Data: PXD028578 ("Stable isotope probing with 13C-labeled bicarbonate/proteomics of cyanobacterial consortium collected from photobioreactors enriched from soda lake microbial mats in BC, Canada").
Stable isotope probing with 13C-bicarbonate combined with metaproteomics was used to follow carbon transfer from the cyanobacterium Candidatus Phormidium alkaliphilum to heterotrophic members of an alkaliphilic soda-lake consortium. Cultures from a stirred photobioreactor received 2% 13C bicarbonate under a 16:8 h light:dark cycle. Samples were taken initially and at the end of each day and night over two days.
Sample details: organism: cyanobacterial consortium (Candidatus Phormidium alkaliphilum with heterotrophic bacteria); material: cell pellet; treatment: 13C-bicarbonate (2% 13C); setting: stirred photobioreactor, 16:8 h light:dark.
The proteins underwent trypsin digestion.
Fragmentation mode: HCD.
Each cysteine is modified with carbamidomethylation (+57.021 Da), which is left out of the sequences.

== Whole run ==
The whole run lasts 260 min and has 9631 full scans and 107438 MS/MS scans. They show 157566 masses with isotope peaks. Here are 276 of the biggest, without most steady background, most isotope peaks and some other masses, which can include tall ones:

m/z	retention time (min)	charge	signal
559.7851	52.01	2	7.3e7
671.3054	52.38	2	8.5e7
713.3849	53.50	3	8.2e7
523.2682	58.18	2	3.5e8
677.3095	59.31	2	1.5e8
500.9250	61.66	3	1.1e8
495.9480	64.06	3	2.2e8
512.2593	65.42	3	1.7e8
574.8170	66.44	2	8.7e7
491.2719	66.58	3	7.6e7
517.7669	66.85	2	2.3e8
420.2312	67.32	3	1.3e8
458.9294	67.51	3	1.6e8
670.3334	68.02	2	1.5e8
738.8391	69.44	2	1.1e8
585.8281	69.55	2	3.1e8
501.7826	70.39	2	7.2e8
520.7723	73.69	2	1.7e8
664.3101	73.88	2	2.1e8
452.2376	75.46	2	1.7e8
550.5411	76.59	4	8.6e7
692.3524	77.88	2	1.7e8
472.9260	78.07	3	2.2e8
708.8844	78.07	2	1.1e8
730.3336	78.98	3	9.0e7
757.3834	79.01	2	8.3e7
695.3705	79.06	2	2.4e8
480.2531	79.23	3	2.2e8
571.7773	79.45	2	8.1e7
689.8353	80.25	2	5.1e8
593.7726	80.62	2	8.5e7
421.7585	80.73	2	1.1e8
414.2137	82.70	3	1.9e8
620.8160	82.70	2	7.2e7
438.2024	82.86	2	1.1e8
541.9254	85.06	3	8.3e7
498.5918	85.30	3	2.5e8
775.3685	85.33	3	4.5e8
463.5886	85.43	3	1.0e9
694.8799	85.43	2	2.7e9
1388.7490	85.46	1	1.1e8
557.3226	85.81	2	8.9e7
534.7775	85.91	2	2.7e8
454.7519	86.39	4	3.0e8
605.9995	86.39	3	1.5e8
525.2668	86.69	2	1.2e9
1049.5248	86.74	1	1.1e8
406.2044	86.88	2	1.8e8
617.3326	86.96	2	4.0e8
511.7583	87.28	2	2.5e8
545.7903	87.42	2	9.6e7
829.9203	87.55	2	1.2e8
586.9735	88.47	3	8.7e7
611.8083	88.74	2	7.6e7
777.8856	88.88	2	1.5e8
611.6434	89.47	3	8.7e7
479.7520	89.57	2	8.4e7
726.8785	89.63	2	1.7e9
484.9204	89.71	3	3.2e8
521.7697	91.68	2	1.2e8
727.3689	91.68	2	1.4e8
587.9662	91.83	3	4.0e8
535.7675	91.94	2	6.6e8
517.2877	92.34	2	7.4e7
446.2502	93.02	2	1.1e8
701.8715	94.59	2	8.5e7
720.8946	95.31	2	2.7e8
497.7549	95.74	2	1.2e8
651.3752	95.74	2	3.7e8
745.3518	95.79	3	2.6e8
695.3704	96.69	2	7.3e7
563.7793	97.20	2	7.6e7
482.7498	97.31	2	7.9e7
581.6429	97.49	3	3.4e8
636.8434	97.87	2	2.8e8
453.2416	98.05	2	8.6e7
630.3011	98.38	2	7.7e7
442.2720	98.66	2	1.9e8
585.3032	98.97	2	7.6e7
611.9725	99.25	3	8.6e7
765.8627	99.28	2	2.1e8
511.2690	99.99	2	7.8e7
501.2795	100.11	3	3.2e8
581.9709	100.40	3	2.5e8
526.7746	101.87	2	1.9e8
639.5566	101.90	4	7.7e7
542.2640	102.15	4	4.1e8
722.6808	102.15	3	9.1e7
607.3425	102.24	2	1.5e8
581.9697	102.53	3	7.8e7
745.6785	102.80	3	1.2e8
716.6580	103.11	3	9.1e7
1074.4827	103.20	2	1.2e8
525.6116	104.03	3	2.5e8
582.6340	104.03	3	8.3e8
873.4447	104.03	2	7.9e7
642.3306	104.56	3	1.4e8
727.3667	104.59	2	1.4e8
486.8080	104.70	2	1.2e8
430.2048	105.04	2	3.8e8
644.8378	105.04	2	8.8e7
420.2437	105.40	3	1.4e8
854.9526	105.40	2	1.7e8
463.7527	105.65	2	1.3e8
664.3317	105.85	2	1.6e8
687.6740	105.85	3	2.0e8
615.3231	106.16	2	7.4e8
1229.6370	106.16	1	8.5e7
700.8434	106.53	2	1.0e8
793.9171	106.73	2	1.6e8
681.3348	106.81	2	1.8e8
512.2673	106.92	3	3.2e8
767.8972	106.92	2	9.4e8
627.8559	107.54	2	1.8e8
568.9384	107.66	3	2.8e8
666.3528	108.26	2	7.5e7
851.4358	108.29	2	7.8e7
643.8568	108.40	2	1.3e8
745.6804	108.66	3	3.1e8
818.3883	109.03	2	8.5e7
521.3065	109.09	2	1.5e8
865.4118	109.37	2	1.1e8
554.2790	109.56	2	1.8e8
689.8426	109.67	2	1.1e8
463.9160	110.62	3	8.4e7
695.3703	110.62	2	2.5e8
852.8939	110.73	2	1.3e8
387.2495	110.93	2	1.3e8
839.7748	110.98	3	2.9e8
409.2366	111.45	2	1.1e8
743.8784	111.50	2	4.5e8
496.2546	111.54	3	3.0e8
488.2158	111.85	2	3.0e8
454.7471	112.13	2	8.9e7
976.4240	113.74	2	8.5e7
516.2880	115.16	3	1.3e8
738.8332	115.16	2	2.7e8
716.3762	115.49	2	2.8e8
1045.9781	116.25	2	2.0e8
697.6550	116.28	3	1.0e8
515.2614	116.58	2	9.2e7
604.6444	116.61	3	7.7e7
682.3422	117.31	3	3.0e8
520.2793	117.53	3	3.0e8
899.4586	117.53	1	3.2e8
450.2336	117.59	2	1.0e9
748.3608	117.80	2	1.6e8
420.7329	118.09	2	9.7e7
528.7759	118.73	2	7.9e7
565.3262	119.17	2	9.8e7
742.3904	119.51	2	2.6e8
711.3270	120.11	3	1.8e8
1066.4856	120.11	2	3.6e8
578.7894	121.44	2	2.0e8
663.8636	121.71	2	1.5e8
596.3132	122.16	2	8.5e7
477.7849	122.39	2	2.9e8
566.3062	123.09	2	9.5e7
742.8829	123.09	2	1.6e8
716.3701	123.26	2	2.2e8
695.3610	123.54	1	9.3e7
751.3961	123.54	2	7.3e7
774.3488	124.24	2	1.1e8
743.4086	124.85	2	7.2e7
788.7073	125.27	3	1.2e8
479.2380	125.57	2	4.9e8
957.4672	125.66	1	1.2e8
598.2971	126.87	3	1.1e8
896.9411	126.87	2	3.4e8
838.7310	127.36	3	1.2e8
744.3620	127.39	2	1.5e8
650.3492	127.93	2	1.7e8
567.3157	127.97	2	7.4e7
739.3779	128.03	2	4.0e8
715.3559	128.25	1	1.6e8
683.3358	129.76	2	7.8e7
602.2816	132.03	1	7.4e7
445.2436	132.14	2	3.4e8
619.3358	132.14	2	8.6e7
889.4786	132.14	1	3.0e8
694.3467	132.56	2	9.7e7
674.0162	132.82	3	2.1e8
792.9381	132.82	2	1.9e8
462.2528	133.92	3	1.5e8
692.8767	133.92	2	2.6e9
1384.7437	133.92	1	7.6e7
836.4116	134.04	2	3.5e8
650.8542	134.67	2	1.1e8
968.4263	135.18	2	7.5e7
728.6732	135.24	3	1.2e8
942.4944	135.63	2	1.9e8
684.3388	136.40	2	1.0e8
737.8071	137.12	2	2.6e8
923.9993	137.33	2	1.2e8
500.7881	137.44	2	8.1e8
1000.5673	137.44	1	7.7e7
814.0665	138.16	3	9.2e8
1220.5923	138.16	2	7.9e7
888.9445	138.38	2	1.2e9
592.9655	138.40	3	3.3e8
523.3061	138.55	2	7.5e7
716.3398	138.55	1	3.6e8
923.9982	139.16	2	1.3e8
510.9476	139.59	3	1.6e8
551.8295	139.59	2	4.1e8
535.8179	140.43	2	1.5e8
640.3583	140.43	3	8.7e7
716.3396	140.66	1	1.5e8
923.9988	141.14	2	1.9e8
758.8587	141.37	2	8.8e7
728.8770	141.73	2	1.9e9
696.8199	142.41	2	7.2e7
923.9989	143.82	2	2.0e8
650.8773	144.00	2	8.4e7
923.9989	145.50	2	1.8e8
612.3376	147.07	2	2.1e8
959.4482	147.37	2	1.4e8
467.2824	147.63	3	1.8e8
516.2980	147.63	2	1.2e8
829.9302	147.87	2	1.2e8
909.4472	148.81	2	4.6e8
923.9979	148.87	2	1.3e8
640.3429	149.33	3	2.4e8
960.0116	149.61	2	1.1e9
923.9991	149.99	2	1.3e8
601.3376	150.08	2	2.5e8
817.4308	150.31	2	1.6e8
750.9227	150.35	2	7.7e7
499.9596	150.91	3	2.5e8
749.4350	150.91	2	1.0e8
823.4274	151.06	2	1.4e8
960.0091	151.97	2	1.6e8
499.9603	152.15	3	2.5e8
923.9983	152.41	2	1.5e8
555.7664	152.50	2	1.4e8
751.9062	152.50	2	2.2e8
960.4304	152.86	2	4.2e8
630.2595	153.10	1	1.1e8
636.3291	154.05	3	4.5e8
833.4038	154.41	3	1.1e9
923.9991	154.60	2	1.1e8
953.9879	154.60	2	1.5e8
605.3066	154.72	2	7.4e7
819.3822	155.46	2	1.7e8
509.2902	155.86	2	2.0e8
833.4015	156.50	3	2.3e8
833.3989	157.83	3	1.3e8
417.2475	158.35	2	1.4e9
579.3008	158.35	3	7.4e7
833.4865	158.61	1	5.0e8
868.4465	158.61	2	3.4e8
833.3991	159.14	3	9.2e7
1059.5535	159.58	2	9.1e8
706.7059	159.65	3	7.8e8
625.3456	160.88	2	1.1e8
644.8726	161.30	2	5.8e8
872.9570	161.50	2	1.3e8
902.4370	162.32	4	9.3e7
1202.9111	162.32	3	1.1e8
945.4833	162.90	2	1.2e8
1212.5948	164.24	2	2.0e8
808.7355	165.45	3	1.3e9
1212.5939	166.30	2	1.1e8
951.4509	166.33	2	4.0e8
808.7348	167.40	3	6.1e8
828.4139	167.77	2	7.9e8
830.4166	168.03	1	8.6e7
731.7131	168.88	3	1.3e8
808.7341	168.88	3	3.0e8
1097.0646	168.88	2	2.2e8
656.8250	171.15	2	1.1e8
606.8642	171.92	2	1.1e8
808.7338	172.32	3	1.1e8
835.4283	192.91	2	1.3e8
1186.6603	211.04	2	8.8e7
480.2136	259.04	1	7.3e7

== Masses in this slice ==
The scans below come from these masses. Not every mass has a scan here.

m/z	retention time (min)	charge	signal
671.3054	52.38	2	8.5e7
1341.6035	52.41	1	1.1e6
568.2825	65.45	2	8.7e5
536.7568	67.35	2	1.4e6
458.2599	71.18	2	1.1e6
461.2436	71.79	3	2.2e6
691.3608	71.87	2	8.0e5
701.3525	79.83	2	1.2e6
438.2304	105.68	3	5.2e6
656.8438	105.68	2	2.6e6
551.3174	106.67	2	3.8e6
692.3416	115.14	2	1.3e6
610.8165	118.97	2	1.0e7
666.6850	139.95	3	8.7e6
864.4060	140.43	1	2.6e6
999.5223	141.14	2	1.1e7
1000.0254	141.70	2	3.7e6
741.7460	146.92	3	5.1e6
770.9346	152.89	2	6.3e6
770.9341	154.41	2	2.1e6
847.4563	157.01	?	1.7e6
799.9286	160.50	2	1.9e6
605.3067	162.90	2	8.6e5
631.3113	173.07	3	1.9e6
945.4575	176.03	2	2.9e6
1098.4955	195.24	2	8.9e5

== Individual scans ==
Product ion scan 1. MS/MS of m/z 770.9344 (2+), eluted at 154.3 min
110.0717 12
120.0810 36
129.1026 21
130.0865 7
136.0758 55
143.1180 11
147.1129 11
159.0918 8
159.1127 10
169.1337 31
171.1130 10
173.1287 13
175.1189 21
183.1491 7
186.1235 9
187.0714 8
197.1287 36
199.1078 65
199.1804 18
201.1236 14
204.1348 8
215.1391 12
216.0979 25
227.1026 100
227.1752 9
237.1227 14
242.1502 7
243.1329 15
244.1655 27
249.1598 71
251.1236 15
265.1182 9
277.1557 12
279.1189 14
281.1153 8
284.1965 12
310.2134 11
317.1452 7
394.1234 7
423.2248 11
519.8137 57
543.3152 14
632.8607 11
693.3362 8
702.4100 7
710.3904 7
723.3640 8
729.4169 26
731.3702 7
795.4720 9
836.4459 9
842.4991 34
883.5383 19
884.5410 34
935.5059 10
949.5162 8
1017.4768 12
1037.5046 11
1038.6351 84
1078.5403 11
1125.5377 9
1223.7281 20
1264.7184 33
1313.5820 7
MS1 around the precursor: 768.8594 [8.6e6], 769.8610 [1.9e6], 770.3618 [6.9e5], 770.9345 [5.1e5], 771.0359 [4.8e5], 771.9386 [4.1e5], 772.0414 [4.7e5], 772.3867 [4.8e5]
Sequences that fit:
1. YIPEPVISVAVEPK	firm, 99%
Fragment matches:
ion	m/z
y1-H2O	129.10
y1-NH3	130.09
Imm-Y	136.08
y1	147.11
y2	244.17
a2	249.16
b2	277.16
PVI internal	310.21
PEPV internal	423.22
y10^2	519.81
y5	543.32
y12^2	632.86
y7	729.42
y8	842.50
y12	1264.72

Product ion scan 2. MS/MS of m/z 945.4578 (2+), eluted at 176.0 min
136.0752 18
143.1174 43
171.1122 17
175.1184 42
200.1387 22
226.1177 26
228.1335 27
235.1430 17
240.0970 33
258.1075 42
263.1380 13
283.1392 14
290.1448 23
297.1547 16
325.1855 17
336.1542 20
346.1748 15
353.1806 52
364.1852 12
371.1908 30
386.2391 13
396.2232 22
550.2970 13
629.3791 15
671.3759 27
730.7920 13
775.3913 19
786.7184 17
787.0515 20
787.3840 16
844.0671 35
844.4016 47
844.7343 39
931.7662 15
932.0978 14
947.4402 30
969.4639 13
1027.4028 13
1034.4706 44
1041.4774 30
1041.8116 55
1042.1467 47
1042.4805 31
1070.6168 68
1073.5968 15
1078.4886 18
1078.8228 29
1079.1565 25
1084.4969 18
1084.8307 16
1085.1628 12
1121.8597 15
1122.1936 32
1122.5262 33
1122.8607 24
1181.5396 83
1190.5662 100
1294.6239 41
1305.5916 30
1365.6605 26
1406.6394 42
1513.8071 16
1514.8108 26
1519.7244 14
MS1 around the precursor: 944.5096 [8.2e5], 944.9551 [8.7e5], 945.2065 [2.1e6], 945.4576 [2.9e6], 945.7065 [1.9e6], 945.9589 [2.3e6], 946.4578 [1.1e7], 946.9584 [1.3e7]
Sequences that fit:
1. EQLLTDPDEAVEFVER	firm, 99%
Fragment matches:
ion	m/z
y1	175.12
b2-H2O	240.10
b2	258.11
b3-H2O	353.18
b3	371.19
y4	550.30
b9	1041.48
b9 isotope	1042.48
y10	1190.57
y11	1305.59
y12	1406.64
y13	1519.72
Apparently also in the isolation window: YVTYAIFSGDASVLDDR (2+), giving b2 263.14, y2 290.14, b3 364.19, y7 775.39, y9 947.44, y10 1034.47, y11 1181.54, y12 1294.62, y13 1365.66

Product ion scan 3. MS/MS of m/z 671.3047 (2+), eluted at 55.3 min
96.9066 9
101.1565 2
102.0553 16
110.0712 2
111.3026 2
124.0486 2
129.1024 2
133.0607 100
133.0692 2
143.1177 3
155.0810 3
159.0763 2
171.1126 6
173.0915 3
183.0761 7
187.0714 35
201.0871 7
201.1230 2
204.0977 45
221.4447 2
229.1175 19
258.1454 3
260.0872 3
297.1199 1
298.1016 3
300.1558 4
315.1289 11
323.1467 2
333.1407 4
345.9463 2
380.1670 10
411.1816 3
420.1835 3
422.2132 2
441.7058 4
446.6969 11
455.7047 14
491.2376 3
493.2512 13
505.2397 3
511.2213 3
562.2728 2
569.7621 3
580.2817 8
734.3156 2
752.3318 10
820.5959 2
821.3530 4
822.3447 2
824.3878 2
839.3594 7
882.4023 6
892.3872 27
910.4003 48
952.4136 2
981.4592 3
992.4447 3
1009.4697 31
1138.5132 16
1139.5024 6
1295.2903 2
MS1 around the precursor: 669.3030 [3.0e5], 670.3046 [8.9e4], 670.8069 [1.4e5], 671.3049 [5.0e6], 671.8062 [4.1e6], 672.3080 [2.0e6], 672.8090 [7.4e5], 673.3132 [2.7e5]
Sequences that fit:
1. ANHGLSGDSAVEAN	firm, 99%
Fragment matches:
ion	m/z
Imm-E	102.06
Imm-H	110.07
y1	133.06
GL-CO internal	143.12
SA internal	159.08
GL internal	171.11
EA-CO internal	173.09
EA-H2O internal	183.08
y2-NH3	187.07
EA internal	201.09
LS internal	201.12
y2	204.10
VE internal	229.12
GLS internal	258.15
SGD internal	260.09
AVE internal	300.16
y3-H2O	315.13
b3	323.15
y3	333.14
b4	380.17
b9-H2O^2	411.18
b9^2	420.18
NHGL internal	422.21
b10-H2O^2	446.70
b10^2	455.70
b5	493.25
b11^2	505.24
b6-H2O	562.27
b12^2	569.76
b6	580.28
b8-H2O	734.32
b8	752.33
b9-H2O	821.35
b9-NH3	822.34
b9	839.36
a10	882.40
b10-H2O	892.39
b10	910.40
b11-NH3	992.44
b11	1009.47
b12	1138.51
y12-NH3	1139.50

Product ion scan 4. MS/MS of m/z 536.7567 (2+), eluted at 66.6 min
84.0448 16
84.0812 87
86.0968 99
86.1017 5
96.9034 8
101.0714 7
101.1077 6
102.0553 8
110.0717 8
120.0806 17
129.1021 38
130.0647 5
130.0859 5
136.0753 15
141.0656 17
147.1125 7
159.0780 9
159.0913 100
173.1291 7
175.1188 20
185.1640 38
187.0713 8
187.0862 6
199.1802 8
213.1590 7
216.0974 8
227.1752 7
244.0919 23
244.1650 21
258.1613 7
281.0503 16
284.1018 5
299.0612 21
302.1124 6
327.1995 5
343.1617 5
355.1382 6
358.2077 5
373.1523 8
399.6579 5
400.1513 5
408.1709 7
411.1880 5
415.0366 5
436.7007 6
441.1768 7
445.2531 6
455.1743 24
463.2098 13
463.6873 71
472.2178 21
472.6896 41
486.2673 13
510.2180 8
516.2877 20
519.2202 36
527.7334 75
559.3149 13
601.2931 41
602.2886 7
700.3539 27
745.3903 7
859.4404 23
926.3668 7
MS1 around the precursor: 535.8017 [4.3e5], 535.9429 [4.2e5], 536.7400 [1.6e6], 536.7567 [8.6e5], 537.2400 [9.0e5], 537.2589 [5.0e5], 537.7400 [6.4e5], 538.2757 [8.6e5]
Sequences that fit:
1. ADWVDQNPK	firm, 99%
Fragment matches:
ion	m/z
Imm-Q-NH3	84.04
Imm-K-NH3	84.08
Imm-Q	101.07
Imm-K	101.11
y1-H2O	129.10
y1-NH3	130.09
y1	147.11
a2	159.08
Imm-W	159.09
b2	187.07
y2	244.17
VDQ internal	343.16
b3-H2O	355.14
y3	358.21
b3	373.15
b4	472.22
y4	486.27
y5	601.29
y6	700.35

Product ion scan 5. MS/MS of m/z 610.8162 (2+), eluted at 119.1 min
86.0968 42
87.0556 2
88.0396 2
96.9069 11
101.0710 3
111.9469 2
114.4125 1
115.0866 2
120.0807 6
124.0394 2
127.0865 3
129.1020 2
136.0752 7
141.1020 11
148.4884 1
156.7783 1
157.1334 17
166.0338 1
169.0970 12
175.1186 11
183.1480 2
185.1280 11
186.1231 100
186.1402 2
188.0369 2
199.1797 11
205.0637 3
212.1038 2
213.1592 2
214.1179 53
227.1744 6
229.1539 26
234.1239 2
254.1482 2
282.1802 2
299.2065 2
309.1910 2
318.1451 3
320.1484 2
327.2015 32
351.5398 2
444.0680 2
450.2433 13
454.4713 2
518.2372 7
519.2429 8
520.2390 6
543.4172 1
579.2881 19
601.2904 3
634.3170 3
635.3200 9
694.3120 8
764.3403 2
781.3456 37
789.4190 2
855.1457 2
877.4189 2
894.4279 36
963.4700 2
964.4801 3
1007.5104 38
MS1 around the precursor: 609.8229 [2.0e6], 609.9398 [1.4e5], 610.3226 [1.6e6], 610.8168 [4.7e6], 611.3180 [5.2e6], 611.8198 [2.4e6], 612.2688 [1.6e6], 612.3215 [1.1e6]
Sequences that fit:
1. NVLLSDEGFAR	firm, 99%
Fragment matches:
ion	m/z
Imm-L/I	86.10
a1	87.06
Imm-D	88.04
Imm-F	120.08
y1	175.12
a2	186.12
LL-CO internal	199.18
VL internal	213.16
b2	214.12
LL internal	227.17
a3	299.21
b3-H2O	309.19
b3	327.20
y4	450.24
y5	579.29
y6	694.31
y7	781.35
y8	894.43
y9	1007.51

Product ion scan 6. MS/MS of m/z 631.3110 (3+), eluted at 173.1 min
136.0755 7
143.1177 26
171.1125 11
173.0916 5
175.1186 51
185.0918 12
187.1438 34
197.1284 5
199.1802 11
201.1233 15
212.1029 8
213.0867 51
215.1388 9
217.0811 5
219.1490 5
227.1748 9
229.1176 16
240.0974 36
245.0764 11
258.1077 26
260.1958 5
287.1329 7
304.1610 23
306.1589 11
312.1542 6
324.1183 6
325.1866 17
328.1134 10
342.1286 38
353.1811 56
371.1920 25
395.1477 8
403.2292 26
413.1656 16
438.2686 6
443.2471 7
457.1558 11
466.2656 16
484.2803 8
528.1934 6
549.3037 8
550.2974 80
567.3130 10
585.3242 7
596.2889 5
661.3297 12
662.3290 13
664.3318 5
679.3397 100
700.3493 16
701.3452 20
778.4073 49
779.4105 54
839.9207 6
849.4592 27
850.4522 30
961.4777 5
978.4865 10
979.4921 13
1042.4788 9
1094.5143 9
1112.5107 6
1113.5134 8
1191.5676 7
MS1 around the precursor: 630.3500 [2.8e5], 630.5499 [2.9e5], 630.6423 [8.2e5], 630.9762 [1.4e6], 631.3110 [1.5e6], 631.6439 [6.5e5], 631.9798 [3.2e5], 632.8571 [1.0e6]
Sequences that fit:
1. EQLLTDPDEAVEFVER via the M+2 peak	firm, 99%
Fragment matches:
ion	m/z
AV-CO internal	143.12
AV internal	171.11
y1	175.12
DP-CO internal	185.09
LT-CO internal	187.14
LT-H2O internal	197.13
LL-CO internal	199.18
VE-CO internal	201.12
DP internal	213.09
LT internal	215.14
TD internal	217.08
LL internal	227.17
VE internal	229.12
b2-H2O	240.10
DE internal	245.08
b2	258.11
y2-NH3	287.13
y2	304.16
PDE-H2O internal	324.12
DPD internal	328.11
PDE internal	342.13
b3-H2O	353.18
b3	371.19
y3	403.23
PDEA internal	413.17
LLTD internal	443.25
DPDE internal	457.16
b4-H2O	466.27
b4	484.28
y4	550.30
b5-H2O	567.31
b5	585.32
y5-H2O	661.33
y5-H2O isotope	662.33
y5	679.34
b6	700.35
y6	778.41
y6 isotope	779.41
y8	978.49
y8 isotope	979.49
b10	1112.51
b10 isotope	1113.51

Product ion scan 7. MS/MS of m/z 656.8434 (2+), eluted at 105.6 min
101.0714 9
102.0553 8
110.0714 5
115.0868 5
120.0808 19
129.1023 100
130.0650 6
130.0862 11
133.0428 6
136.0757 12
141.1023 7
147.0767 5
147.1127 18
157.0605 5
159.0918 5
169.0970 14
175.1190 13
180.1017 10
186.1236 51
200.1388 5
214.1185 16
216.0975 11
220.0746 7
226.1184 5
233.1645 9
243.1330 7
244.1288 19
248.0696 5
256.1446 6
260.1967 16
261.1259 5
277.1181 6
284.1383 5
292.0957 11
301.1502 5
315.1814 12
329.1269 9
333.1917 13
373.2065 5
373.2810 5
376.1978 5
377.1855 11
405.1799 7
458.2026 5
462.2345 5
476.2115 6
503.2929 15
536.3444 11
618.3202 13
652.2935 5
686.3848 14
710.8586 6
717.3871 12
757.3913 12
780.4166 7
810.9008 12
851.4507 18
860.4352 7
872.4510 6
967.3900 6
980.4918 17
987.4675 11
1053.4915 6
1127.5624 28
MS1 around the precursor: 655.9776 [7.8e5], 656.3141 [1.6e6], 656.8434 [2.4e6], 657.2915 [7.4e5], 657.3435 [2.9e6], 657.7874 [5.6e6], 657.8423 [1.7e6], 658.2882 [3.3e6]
Sequences that fit:
1. GKFEAEDYLLK	firm, 99%
Fragment matches:
ion	m/z
Imm-E	102.06
Imm-F	120.08
y1-H2O	129.10
y1-NH3	130.09
Imm-Y	136.08
y1	147.11
b2-NH3	169.10
b2	186.12
y2	260.20
b3-H2O	315.18
b3	333.19
y3	373.28
b4	462.23
y4	536.34
y6	780.42
y7	851.45
y8	980.49
b9	1053.49
y9	1127.56

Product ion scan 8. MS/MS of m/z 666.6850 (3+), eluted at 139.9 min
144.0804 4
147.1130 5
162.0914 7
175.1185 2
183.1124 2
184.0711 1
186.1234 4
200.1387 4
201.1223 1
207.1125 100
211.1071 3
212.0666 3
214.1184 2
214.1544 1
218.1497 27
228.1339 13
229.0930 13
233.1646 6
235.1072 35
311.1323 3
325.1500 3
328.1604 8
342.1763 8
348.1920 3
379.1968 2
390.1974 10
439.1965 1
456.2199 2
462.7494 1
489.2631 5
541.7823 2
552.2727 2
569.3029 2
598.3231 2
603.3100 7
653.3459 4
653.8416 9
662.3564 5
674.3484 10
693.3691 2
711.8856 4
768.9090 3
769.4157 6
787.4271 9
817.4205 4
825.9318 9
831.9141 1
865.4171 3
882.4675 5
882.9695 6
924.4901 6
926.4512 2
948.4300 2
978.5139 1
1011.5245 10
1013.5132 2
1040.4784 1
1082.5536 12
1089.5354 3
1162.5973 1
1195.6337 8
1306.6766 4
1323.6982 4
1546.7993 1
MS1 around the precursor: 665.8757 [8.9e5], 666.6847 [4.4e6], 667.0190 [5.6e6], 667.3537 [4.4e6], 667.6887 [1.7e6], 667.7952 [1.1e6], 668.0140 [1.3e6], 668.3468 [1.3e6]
Sequences that fit:
1. SFINNVQLASHLANVGDAK	firm, 99%
Fragment matches:
ion	m/z
y1	147.11
NV-CO internal	186.12
y2-H2O	200.14
y2-NH3	201.12
a2	207.11
NV internal	214.12
y2	218.15
IN internal	228.13
NN internal	229.09
b2	235.11
NNV internal	328.16
INN internal	342.18
b3	348.19
y4	390.20
NNVQ internal	456.22
y9^2	462.75
y5	489.26
y11^2	541.78
y12^2	598.32
y6	603.31
y13-H2O^2	653.35
b12-H2O^2	653.84
y13^2	662.36
y7	674.35
y14^2	711.89
y15^2	768.91
y8-H2O	769.42
y8	787.43
y16-NH3^2	817.42
y16^2	825.93
y17^2	882.47
y17^2 isotope	882.97
y9	924.49
y10	1011.52
y11	1082.55
y12	1195.63
b12-H2O	1306.68
y13	1323.70

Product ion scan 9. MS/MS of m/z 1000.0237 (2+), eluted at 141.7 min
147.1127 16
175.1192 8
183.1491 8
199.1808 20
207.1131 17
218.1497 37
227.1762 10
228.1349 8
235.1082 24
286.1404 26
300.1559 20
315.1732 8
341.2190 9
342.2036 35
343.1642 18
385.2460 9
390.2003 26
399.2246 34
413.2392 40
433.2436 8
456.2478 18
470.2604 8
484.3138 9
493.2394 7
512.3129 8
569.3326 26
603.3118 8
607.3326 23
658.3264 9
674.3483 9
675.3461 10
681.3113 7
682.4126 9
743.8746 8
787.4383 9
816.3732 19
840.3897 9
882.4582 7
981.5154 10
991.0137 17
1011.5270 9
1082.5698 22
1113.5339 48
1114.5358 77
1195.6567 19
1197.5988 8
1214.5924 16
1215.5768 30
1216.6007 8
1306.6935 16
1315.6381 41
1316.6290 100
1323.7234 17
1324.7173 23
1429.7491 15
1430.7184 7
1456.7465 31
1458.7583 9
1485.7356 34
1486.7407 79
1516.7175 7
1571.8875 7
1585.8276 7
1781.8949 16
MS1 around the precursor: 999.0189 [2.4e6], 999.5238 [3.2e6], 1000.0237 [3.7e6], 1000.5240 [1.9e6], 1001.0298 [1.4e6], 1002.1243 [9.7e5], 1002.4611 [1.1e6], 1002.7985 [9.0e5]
Sequences that fit:
1. SFINNVQLASHLANVGDAK via the M+1 peak	firm, 98%
Fragment matches:
ion	m/z
y1	147.11
a2	207.11
y2	218.15
b2	235.11
VQL internal	341.22
VGDA internal	343.16
y4	390.20
y6	603.31
b6-NH3	658.33
y7	674.35
b6	675.35
y8	787.44
y17^2	882.46
precursor-NH3^2	991.01
y10	1011.53
y11	1082.57
y12	1195.66
b12-H2O	1306.69
y13	1323.72
b12	1324.72

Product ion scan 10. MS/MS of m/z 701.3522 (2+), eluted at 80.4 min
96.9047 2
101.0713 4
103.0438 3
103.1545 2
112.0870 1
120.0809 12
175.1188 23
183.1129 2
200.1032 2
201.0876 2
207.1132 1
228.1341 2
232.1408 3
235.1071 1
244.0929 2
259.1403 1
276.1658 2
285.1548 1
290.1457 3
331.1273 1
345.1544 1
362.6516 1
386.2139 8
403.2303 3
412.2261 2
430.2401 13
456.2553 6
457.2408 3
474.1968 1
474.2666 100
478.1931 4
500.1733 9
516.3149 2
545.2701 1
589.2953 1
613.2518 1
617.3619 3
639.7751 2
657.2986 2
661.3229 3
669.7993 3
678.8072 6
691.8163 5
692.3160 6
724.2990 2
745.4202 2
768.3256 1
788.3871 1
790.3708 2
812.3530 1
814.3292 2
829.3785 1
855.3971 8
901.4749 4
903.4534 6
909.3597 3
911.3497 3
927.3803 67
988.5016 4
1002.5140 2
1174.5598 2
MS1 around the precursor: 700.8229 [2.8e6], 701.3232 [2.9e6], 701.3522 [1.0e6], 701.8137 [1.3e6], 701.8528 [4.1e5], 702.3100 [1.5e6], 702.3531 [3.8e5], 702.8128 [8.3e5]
Sequences that fit:
1. AEAQVLEAEASQR	good, 90%
Fragment matches:
ion	m/z
Imm-Q	101.07
Imm-R-NH3	112.09
y1	175.12
b2	201.09
y6	661.32
y7	790.37
y8	903.45
y9	1002.51

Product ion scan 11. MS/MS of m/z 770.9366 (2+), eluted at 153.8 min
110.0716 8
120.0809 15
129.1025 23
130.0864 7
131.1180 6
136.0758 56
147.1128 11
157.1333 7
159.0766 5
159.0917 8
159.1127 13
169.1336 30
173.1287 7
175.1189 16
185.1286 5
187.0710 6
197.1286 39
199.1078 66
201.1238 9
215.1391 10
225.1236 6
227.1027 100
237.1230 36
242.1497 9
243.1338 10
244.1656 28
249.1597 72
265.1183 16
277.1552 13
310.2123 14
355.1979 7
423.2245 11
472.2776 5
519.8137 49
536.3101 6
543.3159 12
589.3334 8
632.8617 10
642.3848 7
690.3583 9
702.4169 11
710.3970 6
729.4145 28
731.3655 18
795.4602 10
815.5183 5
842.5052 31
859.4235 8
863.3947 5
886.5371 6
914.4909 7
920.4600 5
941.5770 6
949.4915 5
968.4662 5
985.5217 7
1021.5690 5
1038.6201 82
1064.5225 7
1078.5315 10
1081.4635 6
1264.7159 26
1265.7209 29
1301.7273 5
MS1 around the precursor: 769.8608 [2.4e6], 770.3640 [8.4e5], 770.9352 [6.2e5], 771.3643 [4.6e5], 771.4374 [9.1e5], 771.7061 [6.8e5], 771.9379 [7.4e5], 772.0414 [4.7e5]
Same precursor as scan 1. Shared peaks include scan 1's y1, y2, y5, y7, y8, y10^2, y12 and y12^2.
Sequences that fit:
1. YIPEPVISVAVEPK	firm, 99%
Fragment matches:
ion	m/z
y1-H2O	129.10
y1-NH3	130.09
Imm-Y	136.08
y1	147.11
PV-CO internal	169.13
IS-CO internal	173.13
PV internal	197.13
PE-CO internal	199.11
IS internal	201.12
PE internal	227.10
y2	244.17
a2	249.16
b2	277.16
PVI internal	310.21
y3-H2O	355.20
PEPV internal	423.22
y4	472.28
y10^2	519.81
PEPVI internal	536.31
y5	543.32
y12^2	632.86
y6	642.38
y7	729.41
y8	842.51
y10	1038.62
y12	1264.72
y12 isotope	1265.72

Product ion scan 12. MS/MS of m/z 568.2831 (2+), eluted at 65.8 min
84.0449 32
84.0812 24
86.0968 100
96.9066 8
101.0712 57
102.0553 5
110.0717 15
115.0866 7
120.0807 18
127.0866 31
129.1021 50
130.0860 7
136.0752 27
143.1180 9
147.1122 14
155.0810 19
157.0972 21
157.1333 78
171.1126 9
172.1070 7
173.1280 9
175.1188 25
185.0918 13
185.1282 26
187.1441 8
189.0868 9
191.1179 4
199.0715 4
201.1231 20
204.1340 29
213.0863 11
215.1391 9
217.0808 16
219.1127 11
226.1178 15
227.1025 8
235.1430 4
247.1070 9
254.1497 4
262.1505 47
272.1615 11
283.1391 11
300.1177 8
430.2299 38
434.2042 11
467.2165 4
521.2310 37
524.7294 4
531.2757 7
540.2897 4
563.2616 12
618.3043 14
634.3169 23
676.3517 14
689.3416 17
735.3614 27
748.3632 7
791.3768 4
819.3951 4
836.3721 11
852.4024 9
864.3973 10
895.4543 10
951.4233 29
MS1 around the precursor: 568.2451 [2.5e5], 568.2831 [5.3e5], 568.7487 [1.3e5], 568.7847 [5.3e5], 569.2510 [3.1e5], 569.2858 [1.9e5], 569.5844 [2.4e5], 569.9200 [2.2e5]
Sequences that fit:
1. ALSETLSGDSR	firm, 99%
Fragment matches:
ion	m/z
Imm-E-H2O	84.04
Imm-L/I	86.10
Imm-E	102.06
a2	157.13
y1	175.12
b2	185.13
b3-H2O	254.15
y2	262.15
b3	272.16
y4	434.20
y9-H2O^2	467.22
y5	521.23
y6	634.32
y7	735.36
y8	864.40
y9	951.42

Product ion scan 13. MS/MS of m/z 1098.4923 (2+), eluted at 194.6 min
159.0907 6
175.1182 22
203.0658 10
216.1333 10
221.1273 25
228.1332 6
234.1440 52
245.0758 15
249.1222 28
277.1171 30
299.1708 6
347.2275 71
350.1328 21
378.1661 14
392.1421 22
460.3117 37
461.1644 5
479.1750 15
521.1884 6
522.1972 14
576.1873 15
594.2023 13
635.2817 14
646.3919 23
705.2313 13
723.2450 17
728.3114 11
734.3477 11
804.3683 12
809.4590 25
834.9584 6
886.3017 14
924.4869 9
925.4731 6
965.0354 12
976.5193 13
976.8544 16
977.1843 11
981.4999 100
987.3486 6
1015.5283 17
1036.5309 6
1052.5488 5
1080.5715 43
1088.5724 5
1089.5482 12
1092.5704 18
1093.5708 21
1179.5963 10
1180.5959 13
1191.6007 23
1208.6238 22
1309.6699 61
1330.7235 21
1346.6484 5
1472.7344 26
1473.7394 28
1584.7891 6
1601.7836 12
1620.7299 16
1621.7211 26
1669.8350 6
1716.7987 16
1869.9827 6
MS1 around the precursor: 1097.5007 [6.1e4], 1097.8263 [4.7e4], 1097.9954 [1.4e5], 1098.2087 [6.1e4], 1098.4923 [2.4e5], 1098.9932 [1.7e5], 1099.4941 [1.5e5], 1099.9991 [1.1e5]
Sequences that fit:
1. SDFEDEYTQVGDYWILSK via the M+1 peak	firm, 99%
Fragment matches:
ion	m/z
Imm-W	159.09
b2	203.07
y2-H2O	216.13
QV internal	228.13
y2	234.14
ED internal	245.08
FE-CO internal	249.12
FE internal	277.12
y3	347.23
b3	350.13
DFE internal	392.14
y4	460.31
b4-H2O	461.16
b4	479.18
FEDE internal	521.19
GDYW internal	522.20
b5-H2O	576.19
b5	594.20
y5	646.39
b6-H2O	705.23
b6	723.25
y6	809.46
b7	886.30
y7	924.49
y8	981.50
b8	987.35
y9	1080.57
y10-NH3	1191.60
y10	1208.62
y11	1309.67
y12	1472.73
y12 isotope	1473.74
y13	1601.78
y14	1716.80

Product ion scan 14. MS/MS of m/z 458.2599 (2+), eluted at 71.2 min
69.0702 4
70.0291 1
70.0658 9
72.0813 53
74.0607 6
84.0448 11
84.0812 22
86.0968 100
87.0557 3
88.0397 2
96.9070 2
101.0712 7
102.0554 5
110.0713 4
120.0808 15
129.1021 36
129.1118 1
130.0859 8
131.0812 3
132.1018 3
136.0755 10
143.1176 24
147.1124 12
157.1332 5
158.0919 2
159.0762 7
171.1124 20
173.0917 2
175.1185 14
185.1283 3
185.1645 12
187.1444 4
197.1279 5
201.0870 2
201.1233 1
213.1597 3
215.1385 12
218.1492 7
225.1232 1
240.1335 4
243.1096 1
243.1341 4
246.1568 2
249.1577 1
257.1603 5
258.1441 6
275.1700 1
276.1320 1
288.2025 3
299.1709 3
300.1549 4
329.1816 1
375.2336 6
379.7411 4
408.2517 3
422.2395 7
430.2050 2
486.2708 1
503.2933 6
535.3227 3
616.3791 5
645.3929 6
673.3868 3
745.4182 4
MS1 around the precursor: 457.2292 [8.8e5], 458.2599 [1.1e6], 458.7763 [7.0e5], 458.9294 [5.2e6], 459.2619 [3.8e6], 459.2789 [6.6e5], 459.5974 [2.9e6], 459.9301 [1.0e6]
Sequences that fit: no peptide assigned
A peptide near this m/z would explain some peaks: VAEIQSLR (2+), giving b2 171.11, y1 175.12, y2 288.20, b3 300.15, y3 375.23, y4 503.29, y5 616.38, y6 745.42

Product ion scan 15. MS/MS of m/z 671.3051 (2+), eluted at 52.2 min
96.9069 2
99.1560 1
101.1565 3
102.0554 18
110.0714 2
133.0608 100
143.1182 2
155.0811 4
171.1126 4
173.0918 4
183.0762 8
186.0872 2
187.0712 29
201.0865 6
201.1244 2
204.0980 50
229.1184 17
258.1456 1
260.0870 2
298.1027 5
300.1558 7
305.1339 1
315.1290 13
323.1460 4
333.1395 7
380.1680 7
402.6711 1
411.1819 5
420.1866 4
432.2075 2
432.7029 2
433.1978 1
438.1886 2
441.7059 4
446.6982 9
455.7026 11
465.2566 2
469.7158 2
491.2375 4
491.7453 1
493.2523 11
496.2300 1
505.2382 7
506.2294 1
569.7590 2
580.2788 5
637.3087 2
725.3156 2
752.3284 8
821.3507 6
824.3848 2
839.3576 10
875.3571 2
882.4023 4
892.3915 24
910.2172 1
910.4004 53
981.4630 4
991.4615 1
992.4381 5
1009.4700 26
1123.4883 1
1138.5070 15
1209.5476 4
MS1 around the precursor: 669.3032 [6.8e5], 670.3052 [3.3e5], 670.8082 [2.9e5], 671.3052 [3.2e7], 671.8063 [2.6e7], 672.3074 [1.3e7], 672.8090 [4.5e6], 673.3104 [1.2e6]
The same precursor as scan 3, but 3 min earlier. Shared peaks include scan 3's b10^2, b11, b11^2, b12, b12^2, y1, y2 and y3.
Sequences that fit:
1. ANHGLSGDSAVEAN	firm, 99%
Fragment matches:
ion	m/z
Imm-E	102.06
Imm-H	110.07
y1	133.06
GL-CO internal	143.12
GL internal	171.11
EA-CO internal	173.09
EA-H2O internal	183.08
b2	186.09
y2-NH3	187.07
EA internal	201.09
LS internal	201.12
y2	204.10
VE internal	229.12
GLS internal	258.15
SGD internal	260.09
AVE internal	300.16
b3-H2O	305.13
y3-H2O	315.13
b3	323.15
y3	333.14
b4	380.17
b9-H2O^2	411.18
b9^2	420.19
y4	432.21
b10-H2O^2	446.70
b10^2	455.70
a5	465.26
b5	493.25
b11-H2O^2	496.23
b11^2	505.24
b12^2	569.76
b6	580.28
b7	637.31
b8	752.33
b9-H2O	821.35
b9	839.36
a10	882.40
b10-H2O	892.39
b10	910.40
b11-H2O	991.46
b11-NH3	992.44
b11	1009.47
b12	1138.51
b13	1209.55

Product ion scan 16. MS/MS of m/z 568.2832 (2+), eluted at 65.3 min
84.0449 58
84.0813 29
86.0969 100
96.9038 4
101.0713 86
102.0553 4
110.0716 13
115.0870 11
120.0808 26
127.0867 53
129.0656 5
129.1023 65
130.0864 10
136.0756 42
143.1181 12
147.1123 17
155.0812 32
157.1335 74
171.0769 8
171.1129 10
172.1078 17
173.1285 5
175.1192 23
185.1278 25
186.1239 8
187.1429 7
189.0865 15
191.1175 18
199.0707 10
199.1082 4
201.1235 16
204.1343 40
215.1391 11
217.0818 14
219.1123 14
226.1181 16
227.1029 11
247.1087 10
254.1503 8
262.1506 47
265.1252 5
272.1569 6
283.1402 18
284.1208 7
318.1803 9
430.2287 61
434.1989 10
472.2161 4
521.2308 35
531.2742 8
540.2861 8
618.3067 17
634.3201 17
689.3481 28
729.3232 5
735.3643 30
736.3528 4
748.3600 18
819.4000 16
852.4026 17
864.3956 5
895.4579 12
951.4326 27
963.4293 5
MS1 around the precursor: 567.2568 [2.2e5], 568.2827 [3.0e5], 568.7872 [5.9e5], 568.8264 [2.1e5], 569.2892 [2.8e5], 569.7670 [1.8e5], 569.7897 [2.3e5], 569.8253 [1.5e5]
Same precursor as scan 12. Recurring here: that scan's y1, y2, y4, y5, y6, y7, y8 and y9.
Sequences that fit:
1. ALSETLSGDSR	firm, 99%
Fragment matches:
ion	m/z
Imm-E-H2O	84.04
Imm-L/I	86.10
Imm-E	102.06
a2	157.13
y1	175.12
b2	185.13
b3-H2O	254.15
y2	262.15
b3	272.16
y4	434.20
y5	521.23
y6	634.32
y7	735.36
y8	864.40
y9	951.43

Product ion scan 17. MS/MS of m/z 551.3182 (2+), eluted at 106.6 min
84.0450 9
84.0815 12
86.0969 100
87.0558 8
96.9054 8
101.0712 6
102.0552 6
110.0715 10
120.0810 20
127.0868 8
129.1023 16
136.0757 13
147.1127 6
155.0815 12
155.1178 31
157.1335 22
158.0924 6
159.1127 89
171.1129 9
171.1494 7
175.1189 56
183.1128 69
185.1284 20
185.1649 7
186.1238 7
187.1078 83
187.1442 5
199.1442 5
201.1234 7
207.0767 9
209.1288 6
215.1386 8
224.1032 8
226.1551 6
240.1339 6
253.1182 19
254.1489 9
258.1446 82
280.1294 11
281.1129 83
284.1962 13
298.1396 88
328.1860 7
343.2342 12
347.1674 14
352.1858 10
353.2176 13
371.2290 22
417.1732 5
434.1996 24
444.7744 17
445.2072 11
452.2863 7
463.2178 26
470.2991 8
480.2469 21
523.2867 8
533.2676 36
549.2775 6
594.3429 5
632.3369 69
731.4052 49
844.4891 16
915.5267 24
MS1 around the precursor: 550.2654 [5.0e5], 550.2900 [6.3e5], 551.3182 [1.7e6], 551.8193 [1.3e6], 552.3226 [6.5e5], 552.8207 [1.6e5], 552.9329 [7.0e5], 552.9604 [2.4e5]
Sequences that fit:
1. SVALVVVSGDR	firm, 99%
Fragment matches:
ion	m/z
Imm-L/I	86.10
AL-CO internal	157.13
y1-NH3	158.09
a2	159.11
VA internal	171.11
VV-CO internal	171.15
y1	175.12
AL internal	185.13
b2	187.11
VV internal	199.14
b3-H2O	240.13
b3	258.14
VAL internal	284.20
a4	343.23
y3	347.17
b4-H2O	353.22
b4	371.23
y4-NH3	417.17
y4	434.20
b5-H2O	452.29
b5	470.30
y5	533.27
y6	632.34
y7	731.41
y8	844.49
y9	915.53

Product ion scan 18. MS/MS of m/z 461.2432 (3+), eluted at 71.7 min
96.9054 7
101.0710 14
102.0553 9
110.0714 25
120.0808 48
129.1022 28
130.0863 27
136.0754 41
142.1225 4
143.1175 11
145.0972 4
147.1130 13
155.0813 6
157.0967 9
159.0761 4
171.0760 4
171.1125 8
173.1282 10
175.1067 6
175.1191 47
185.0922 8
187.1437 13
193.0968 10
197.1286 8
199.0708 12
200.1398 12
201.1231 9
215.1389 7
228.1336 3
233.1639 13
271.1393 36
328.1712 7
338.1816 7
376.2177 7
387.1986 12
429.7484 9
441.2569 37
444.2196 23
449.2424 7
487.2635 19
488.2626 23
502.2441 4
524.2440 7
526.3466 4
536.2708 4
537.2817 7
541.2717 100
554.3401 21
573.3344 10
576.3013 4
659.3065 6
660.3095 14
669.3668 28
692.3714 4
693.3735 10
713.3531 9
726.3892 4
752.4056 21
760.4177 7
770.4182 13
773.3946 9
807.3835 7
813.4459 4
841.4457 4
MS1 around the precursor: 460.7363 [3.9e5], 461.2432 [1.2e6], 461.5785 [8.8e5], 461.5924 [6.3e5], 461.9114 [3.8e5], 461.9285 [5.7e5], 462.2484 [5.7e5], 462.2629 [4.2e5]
Sequences that fit:
1. RGNLLDTAPGPDR	firm, 99%
Fragment matches:
ion	m/z
PG internal	155.08
y1	175.12
NL-CO internal	200.14
NL internal	228.13
y5^2	271.14
b3	328.17
y3	387.20
b4	441.26
y4	444.22
y5-NH3	524.24
a5	526.35
y5	541.27
b5	554.34
b6	669.37
y7	713.35
b7-H2O	752.41
b7	770.42
b8	841.45

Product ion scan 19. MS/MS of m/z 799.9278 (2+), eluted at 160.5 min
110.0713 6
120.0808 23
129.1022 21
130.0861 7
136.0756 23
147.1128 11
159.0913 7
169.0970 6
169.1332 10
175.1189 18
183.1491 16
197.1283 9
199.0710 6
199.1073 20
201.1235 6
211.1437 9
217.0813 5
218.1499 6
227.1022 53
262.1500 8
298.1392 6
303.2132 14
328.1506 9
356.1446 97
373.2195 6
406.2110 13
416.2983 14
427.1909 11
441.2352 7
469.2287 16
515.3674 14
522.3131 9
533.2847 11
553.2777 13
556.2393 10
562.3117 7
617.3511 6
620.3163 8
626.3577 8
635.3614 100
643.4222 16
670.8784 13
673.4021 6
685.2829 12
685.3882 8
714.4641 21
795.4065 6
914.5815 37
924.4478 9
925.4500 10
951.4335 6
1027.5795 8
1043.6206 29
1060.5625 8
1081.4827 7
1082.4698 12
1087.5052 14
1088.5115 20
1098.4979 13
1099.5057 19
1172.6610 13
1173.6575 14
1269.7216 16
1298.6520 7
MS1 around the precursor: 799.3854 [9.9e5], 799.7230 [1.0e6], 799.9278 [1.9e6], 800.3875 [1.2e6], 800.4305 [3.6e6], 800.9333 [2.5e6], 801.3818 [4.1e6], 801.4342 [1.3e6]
Sequences that fit:
1. [Gln->pyro-Glu]-QFAPEEISAQVLRK	firm, 99%
Fragment matches:
ion	m/z
Imm-F	120.08
y1-H2O	129.10
y1-NH3	130.09
y1	147.11
APE internal	298.14
y2	303.21
PEE internal	356.14
y3	416.30
PEEI internal	469.23
y4	515.37
y9^2	522.31
b5	556.24
y11-H2O^2	626.36
y11^2	635.36
y5	643.42
y12^2	670.88
b6	685.28
y6	714.46
y8	914.58
y9	1043.62
y10	1172.66
y10 isotope	1173.66
y11	1269.72

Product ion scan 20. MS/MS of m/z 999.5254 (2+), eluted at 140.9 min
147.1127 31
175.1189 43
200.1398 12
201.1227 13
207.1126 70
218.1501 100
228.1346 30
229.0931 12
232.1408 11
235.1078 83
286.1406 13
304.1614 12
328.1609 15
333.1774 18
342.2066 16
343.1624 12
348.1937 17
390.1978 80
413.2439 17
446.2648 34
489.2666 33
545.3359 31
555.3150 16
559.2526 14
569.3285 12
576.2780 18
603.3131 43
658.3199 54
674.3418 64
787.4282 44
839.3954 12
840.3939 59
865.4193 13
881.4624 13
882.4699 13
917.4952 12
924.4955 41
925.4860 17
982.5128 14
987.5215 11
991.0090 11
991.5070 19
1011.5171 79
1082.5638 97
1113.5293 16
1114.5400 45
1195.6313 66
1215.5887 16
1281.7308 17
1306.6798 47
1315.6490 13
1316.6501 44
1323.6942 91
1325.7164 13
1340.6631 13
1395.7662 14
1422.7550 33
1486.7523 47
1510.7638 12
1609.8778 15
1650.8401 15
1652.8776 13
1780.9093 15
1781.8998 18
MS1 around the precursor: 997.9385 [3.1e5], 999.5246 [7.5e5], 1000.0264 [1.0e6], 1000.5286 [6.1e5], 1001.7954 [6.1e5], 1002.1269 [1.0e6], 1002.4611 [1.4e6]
Same neutral mass as scan 8, in a different charge state. The peaks in common include that scan's y7, y8, y9, y10, y11, y12, y13 and y17^2.
Sequences that fit:
1. SFINNVQLASHLANVGDAK	firm, 99%
Fragment matches:
ion	m/z
y1	147.11
y2-H2O	200.14
y2-NH3	201.12
a2	207.11
y2	218.15
IN internal	228.13
NN internal	229.09
b2	235.11
NNV internal	328.16
y3	333.18
VGDA internal	343.16
b3	348.19
y4	390.20
y5	489.27
b5-NH3	559.25
b5	576.28
y6	603.31
b6-NH3	658.32
y7	674.34
y8	787.43
y17^2	882.47
y9	924.50
b9	987.52
precursor-NH3^2	991.01
precursor-NH3^2 isotope	991.51
y10	1011.52
y11	1082.56
y12	1195.63
b12-H2O	1306.68
y13	1323.69
y14	1422.76
y16	1650.84
b17	1780.91
b17 isotope	1781.90

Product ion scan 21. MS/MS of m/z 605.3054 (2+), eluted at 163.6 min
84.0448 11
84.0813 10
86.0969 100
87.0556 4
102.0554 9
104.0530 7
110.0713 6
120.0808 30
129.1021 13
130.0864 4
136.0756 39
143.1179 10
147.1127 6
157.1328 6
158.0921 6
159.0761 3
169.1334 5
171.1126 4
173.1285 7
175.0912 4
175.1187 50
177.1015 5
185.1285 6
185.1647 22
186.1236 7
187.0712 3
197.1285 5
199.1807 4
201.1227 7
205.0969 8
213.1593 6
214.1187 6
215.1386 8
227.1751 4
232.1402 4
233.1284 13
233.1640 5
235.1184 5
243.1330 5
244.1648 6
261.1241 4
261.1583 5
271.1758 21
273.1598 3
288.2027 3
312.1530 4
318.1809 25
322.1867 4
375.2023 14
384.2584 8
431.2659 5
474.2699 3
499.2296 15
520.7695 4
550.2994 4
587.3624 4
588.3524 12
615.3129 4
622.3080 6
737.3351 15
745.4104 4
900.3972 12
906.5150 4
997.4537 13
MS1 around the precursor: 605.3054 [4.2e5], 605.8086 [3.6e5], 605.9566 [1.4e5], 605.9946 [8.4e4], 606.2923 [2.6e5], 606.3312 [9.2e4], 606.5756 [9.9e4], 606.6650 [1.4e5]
Sequences that fit:
1. LVPYDNWFR	firm, 99%
Fragment matches:
ion	m/z
Imm-L/I	86.10
Imm-N	87.06
Imm-F	120.08
Imm-Y	136.08
y1-NH3	158.09
VP-CO internal	169.13
y1	175.12
a2	185.16
VP internal	197.13
b2	213.16
PY-CO internal	233.13
PY internal	261.12
y2	322.19
y7^2	499.23
y4	622.31
y5	737.34
y6	900.40
y7	997.45

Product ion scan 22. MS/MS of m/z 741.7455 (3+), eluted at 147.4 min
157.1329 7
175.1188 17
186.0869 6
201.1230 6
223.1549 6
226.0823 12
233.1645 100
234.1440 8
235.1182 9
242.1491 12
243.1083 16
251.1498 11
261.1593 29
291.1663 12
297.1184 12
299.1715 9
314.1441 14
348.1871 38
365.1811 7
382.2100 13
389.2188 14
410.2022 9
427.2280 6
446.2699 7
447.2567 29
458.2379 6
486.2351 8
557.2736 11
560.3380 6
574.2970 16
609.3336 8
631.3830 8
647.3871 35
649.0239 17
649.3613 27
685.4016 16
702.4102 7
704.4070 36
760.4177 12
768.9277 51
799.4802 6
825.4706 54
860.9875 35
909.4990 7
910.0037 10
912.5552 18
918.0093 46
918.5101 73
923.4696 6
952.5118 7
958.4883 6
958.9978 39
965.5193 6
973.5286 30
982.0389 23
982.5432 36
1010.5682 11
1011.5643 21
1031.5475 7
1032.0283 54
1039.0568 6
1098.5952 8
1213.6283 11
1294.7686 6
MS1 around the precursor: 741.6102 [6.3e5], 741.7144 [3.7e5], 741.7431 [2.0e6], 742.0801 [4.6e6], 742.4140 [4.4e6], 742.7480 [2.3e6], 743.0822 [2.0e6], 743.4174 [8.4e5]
Sequences that fit:
1. FLQNAIENPQRPLAAIVGGSK	firm, 99%
Fragment matches:
ion	m/z
NA internal	186.09
a2	233.16
y2	234.14
LQ internal	242.15
QN internal	243.11
b2	261.16
y3	291.17
NAI internal	299.17
QNA internal	314.14
y4	348.19
b3	389.22
LQNA internal	427.23
y5	447.26
b4-NH3	486.24
b5-NH3	557.27
y6	560.34
b5	574.30
y7	631.38
y13^2	647.39
y8	702.41
y14^2	704.41
y15-NH3^2	760.42
y15^2	768.93
y16^2	825.47
y17^2	860.99
y18-NH3^2	909.50
y18-NH3^2 isotope	910.00
y10	912.56
y18^2	918.01
y18^2 isotope	918.51
y19-NH3^2	973.53
y19^2	982.04
y19^2 isotope	982.54
b20^2	1039.06

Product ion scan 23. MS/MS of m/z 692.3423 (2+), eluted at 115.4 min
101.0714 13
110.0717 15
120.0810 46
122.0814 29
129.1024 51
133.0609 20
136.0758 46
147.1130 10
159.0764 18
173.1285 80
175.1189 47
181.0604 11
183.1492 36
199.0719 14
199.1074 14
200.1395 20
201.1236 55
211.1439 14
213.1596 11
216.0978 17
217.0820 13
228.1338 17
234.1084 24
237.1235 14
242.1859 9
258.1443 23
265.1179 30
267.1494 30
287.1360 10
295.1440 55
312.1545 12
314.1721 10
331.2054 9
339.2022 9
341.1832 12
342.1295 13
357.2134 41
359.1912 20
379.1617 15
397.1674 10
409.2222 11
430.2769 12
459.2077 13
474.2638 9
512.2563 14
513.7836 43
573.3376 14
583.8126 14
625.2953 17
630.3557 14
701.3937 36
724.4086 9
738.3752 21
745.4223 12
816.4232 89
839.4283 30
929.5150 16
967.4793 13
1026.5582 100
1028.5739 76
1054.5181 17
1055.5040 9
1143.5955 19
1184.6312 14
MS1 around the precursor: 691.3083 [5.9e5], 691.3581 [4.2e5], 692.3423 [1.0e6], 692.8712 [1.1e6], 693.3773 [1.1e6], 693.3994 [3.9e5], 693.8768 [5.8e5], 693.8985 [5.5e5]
Sequences that fit:
1. ESLSQTLSEAYR	firm, 99%
Fragment matches:
ion	m/z
Imm-Q	101.07
Imm-Y	136.08
y1	175.12
b2-H2O	199.07
b2	217.08
b3-H2O	312.15
y3	409.22
y5	625.30
y6	738.38
y7	839.43
y8	967.48
y9	1054.52

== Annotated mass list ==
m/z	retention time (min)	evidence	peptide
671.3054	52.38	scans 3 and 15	ANHGLSGDSAVEAN
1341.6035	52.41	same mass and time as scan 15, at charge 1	ANHGLSGDSAVEAN
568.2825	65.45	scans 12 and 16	ALSETLSGDSR
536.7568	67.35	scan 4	ADWVDQNPK
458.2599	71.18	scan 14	unassigned
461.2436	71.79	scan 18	RGNLLDTAPGPDR
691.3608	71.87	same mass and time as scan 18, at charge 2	RGNLLDTAPGPDR
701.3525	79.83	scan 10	AEAQVLEAEASQR
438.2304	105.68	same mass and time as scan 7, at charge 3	GKFEAEDYLLK
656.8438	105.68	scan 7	GKFEAEDYLLK
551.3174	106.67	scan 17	SVALVVVSGDR
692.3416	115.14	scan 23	ESLSQTLSEAYR
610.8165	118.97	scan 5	NVLLSDEGFAR
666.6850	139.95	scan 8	SFINNVQLASHLANVGDAK
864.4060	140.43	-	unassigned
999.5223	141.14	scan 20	SFINNVQLASHLANVGDAK
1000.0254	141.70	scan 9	SFINNVQLASHLANVGDAK via the M+1 peak
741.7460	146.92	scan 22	FLQNAIENPQRPLAAIVGGSK
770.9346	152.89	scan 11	YIPEPVISVAVEPK
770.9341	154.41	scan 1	YIPEPVISVAVEPK
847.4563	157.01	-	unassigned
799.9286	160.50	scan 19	[Gln->pyro-Glu]-QFAPEEISAQVLRK
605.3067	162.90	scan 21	LVPYDNWFR
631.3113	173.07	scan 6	EQLLTDPDEAVEFVER via the M+2 peak
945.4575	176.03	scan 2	EQLLTDPDEAVEFVER
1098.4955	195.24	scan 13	SDFEDEYTQVGDYWILSK via the M+1 peak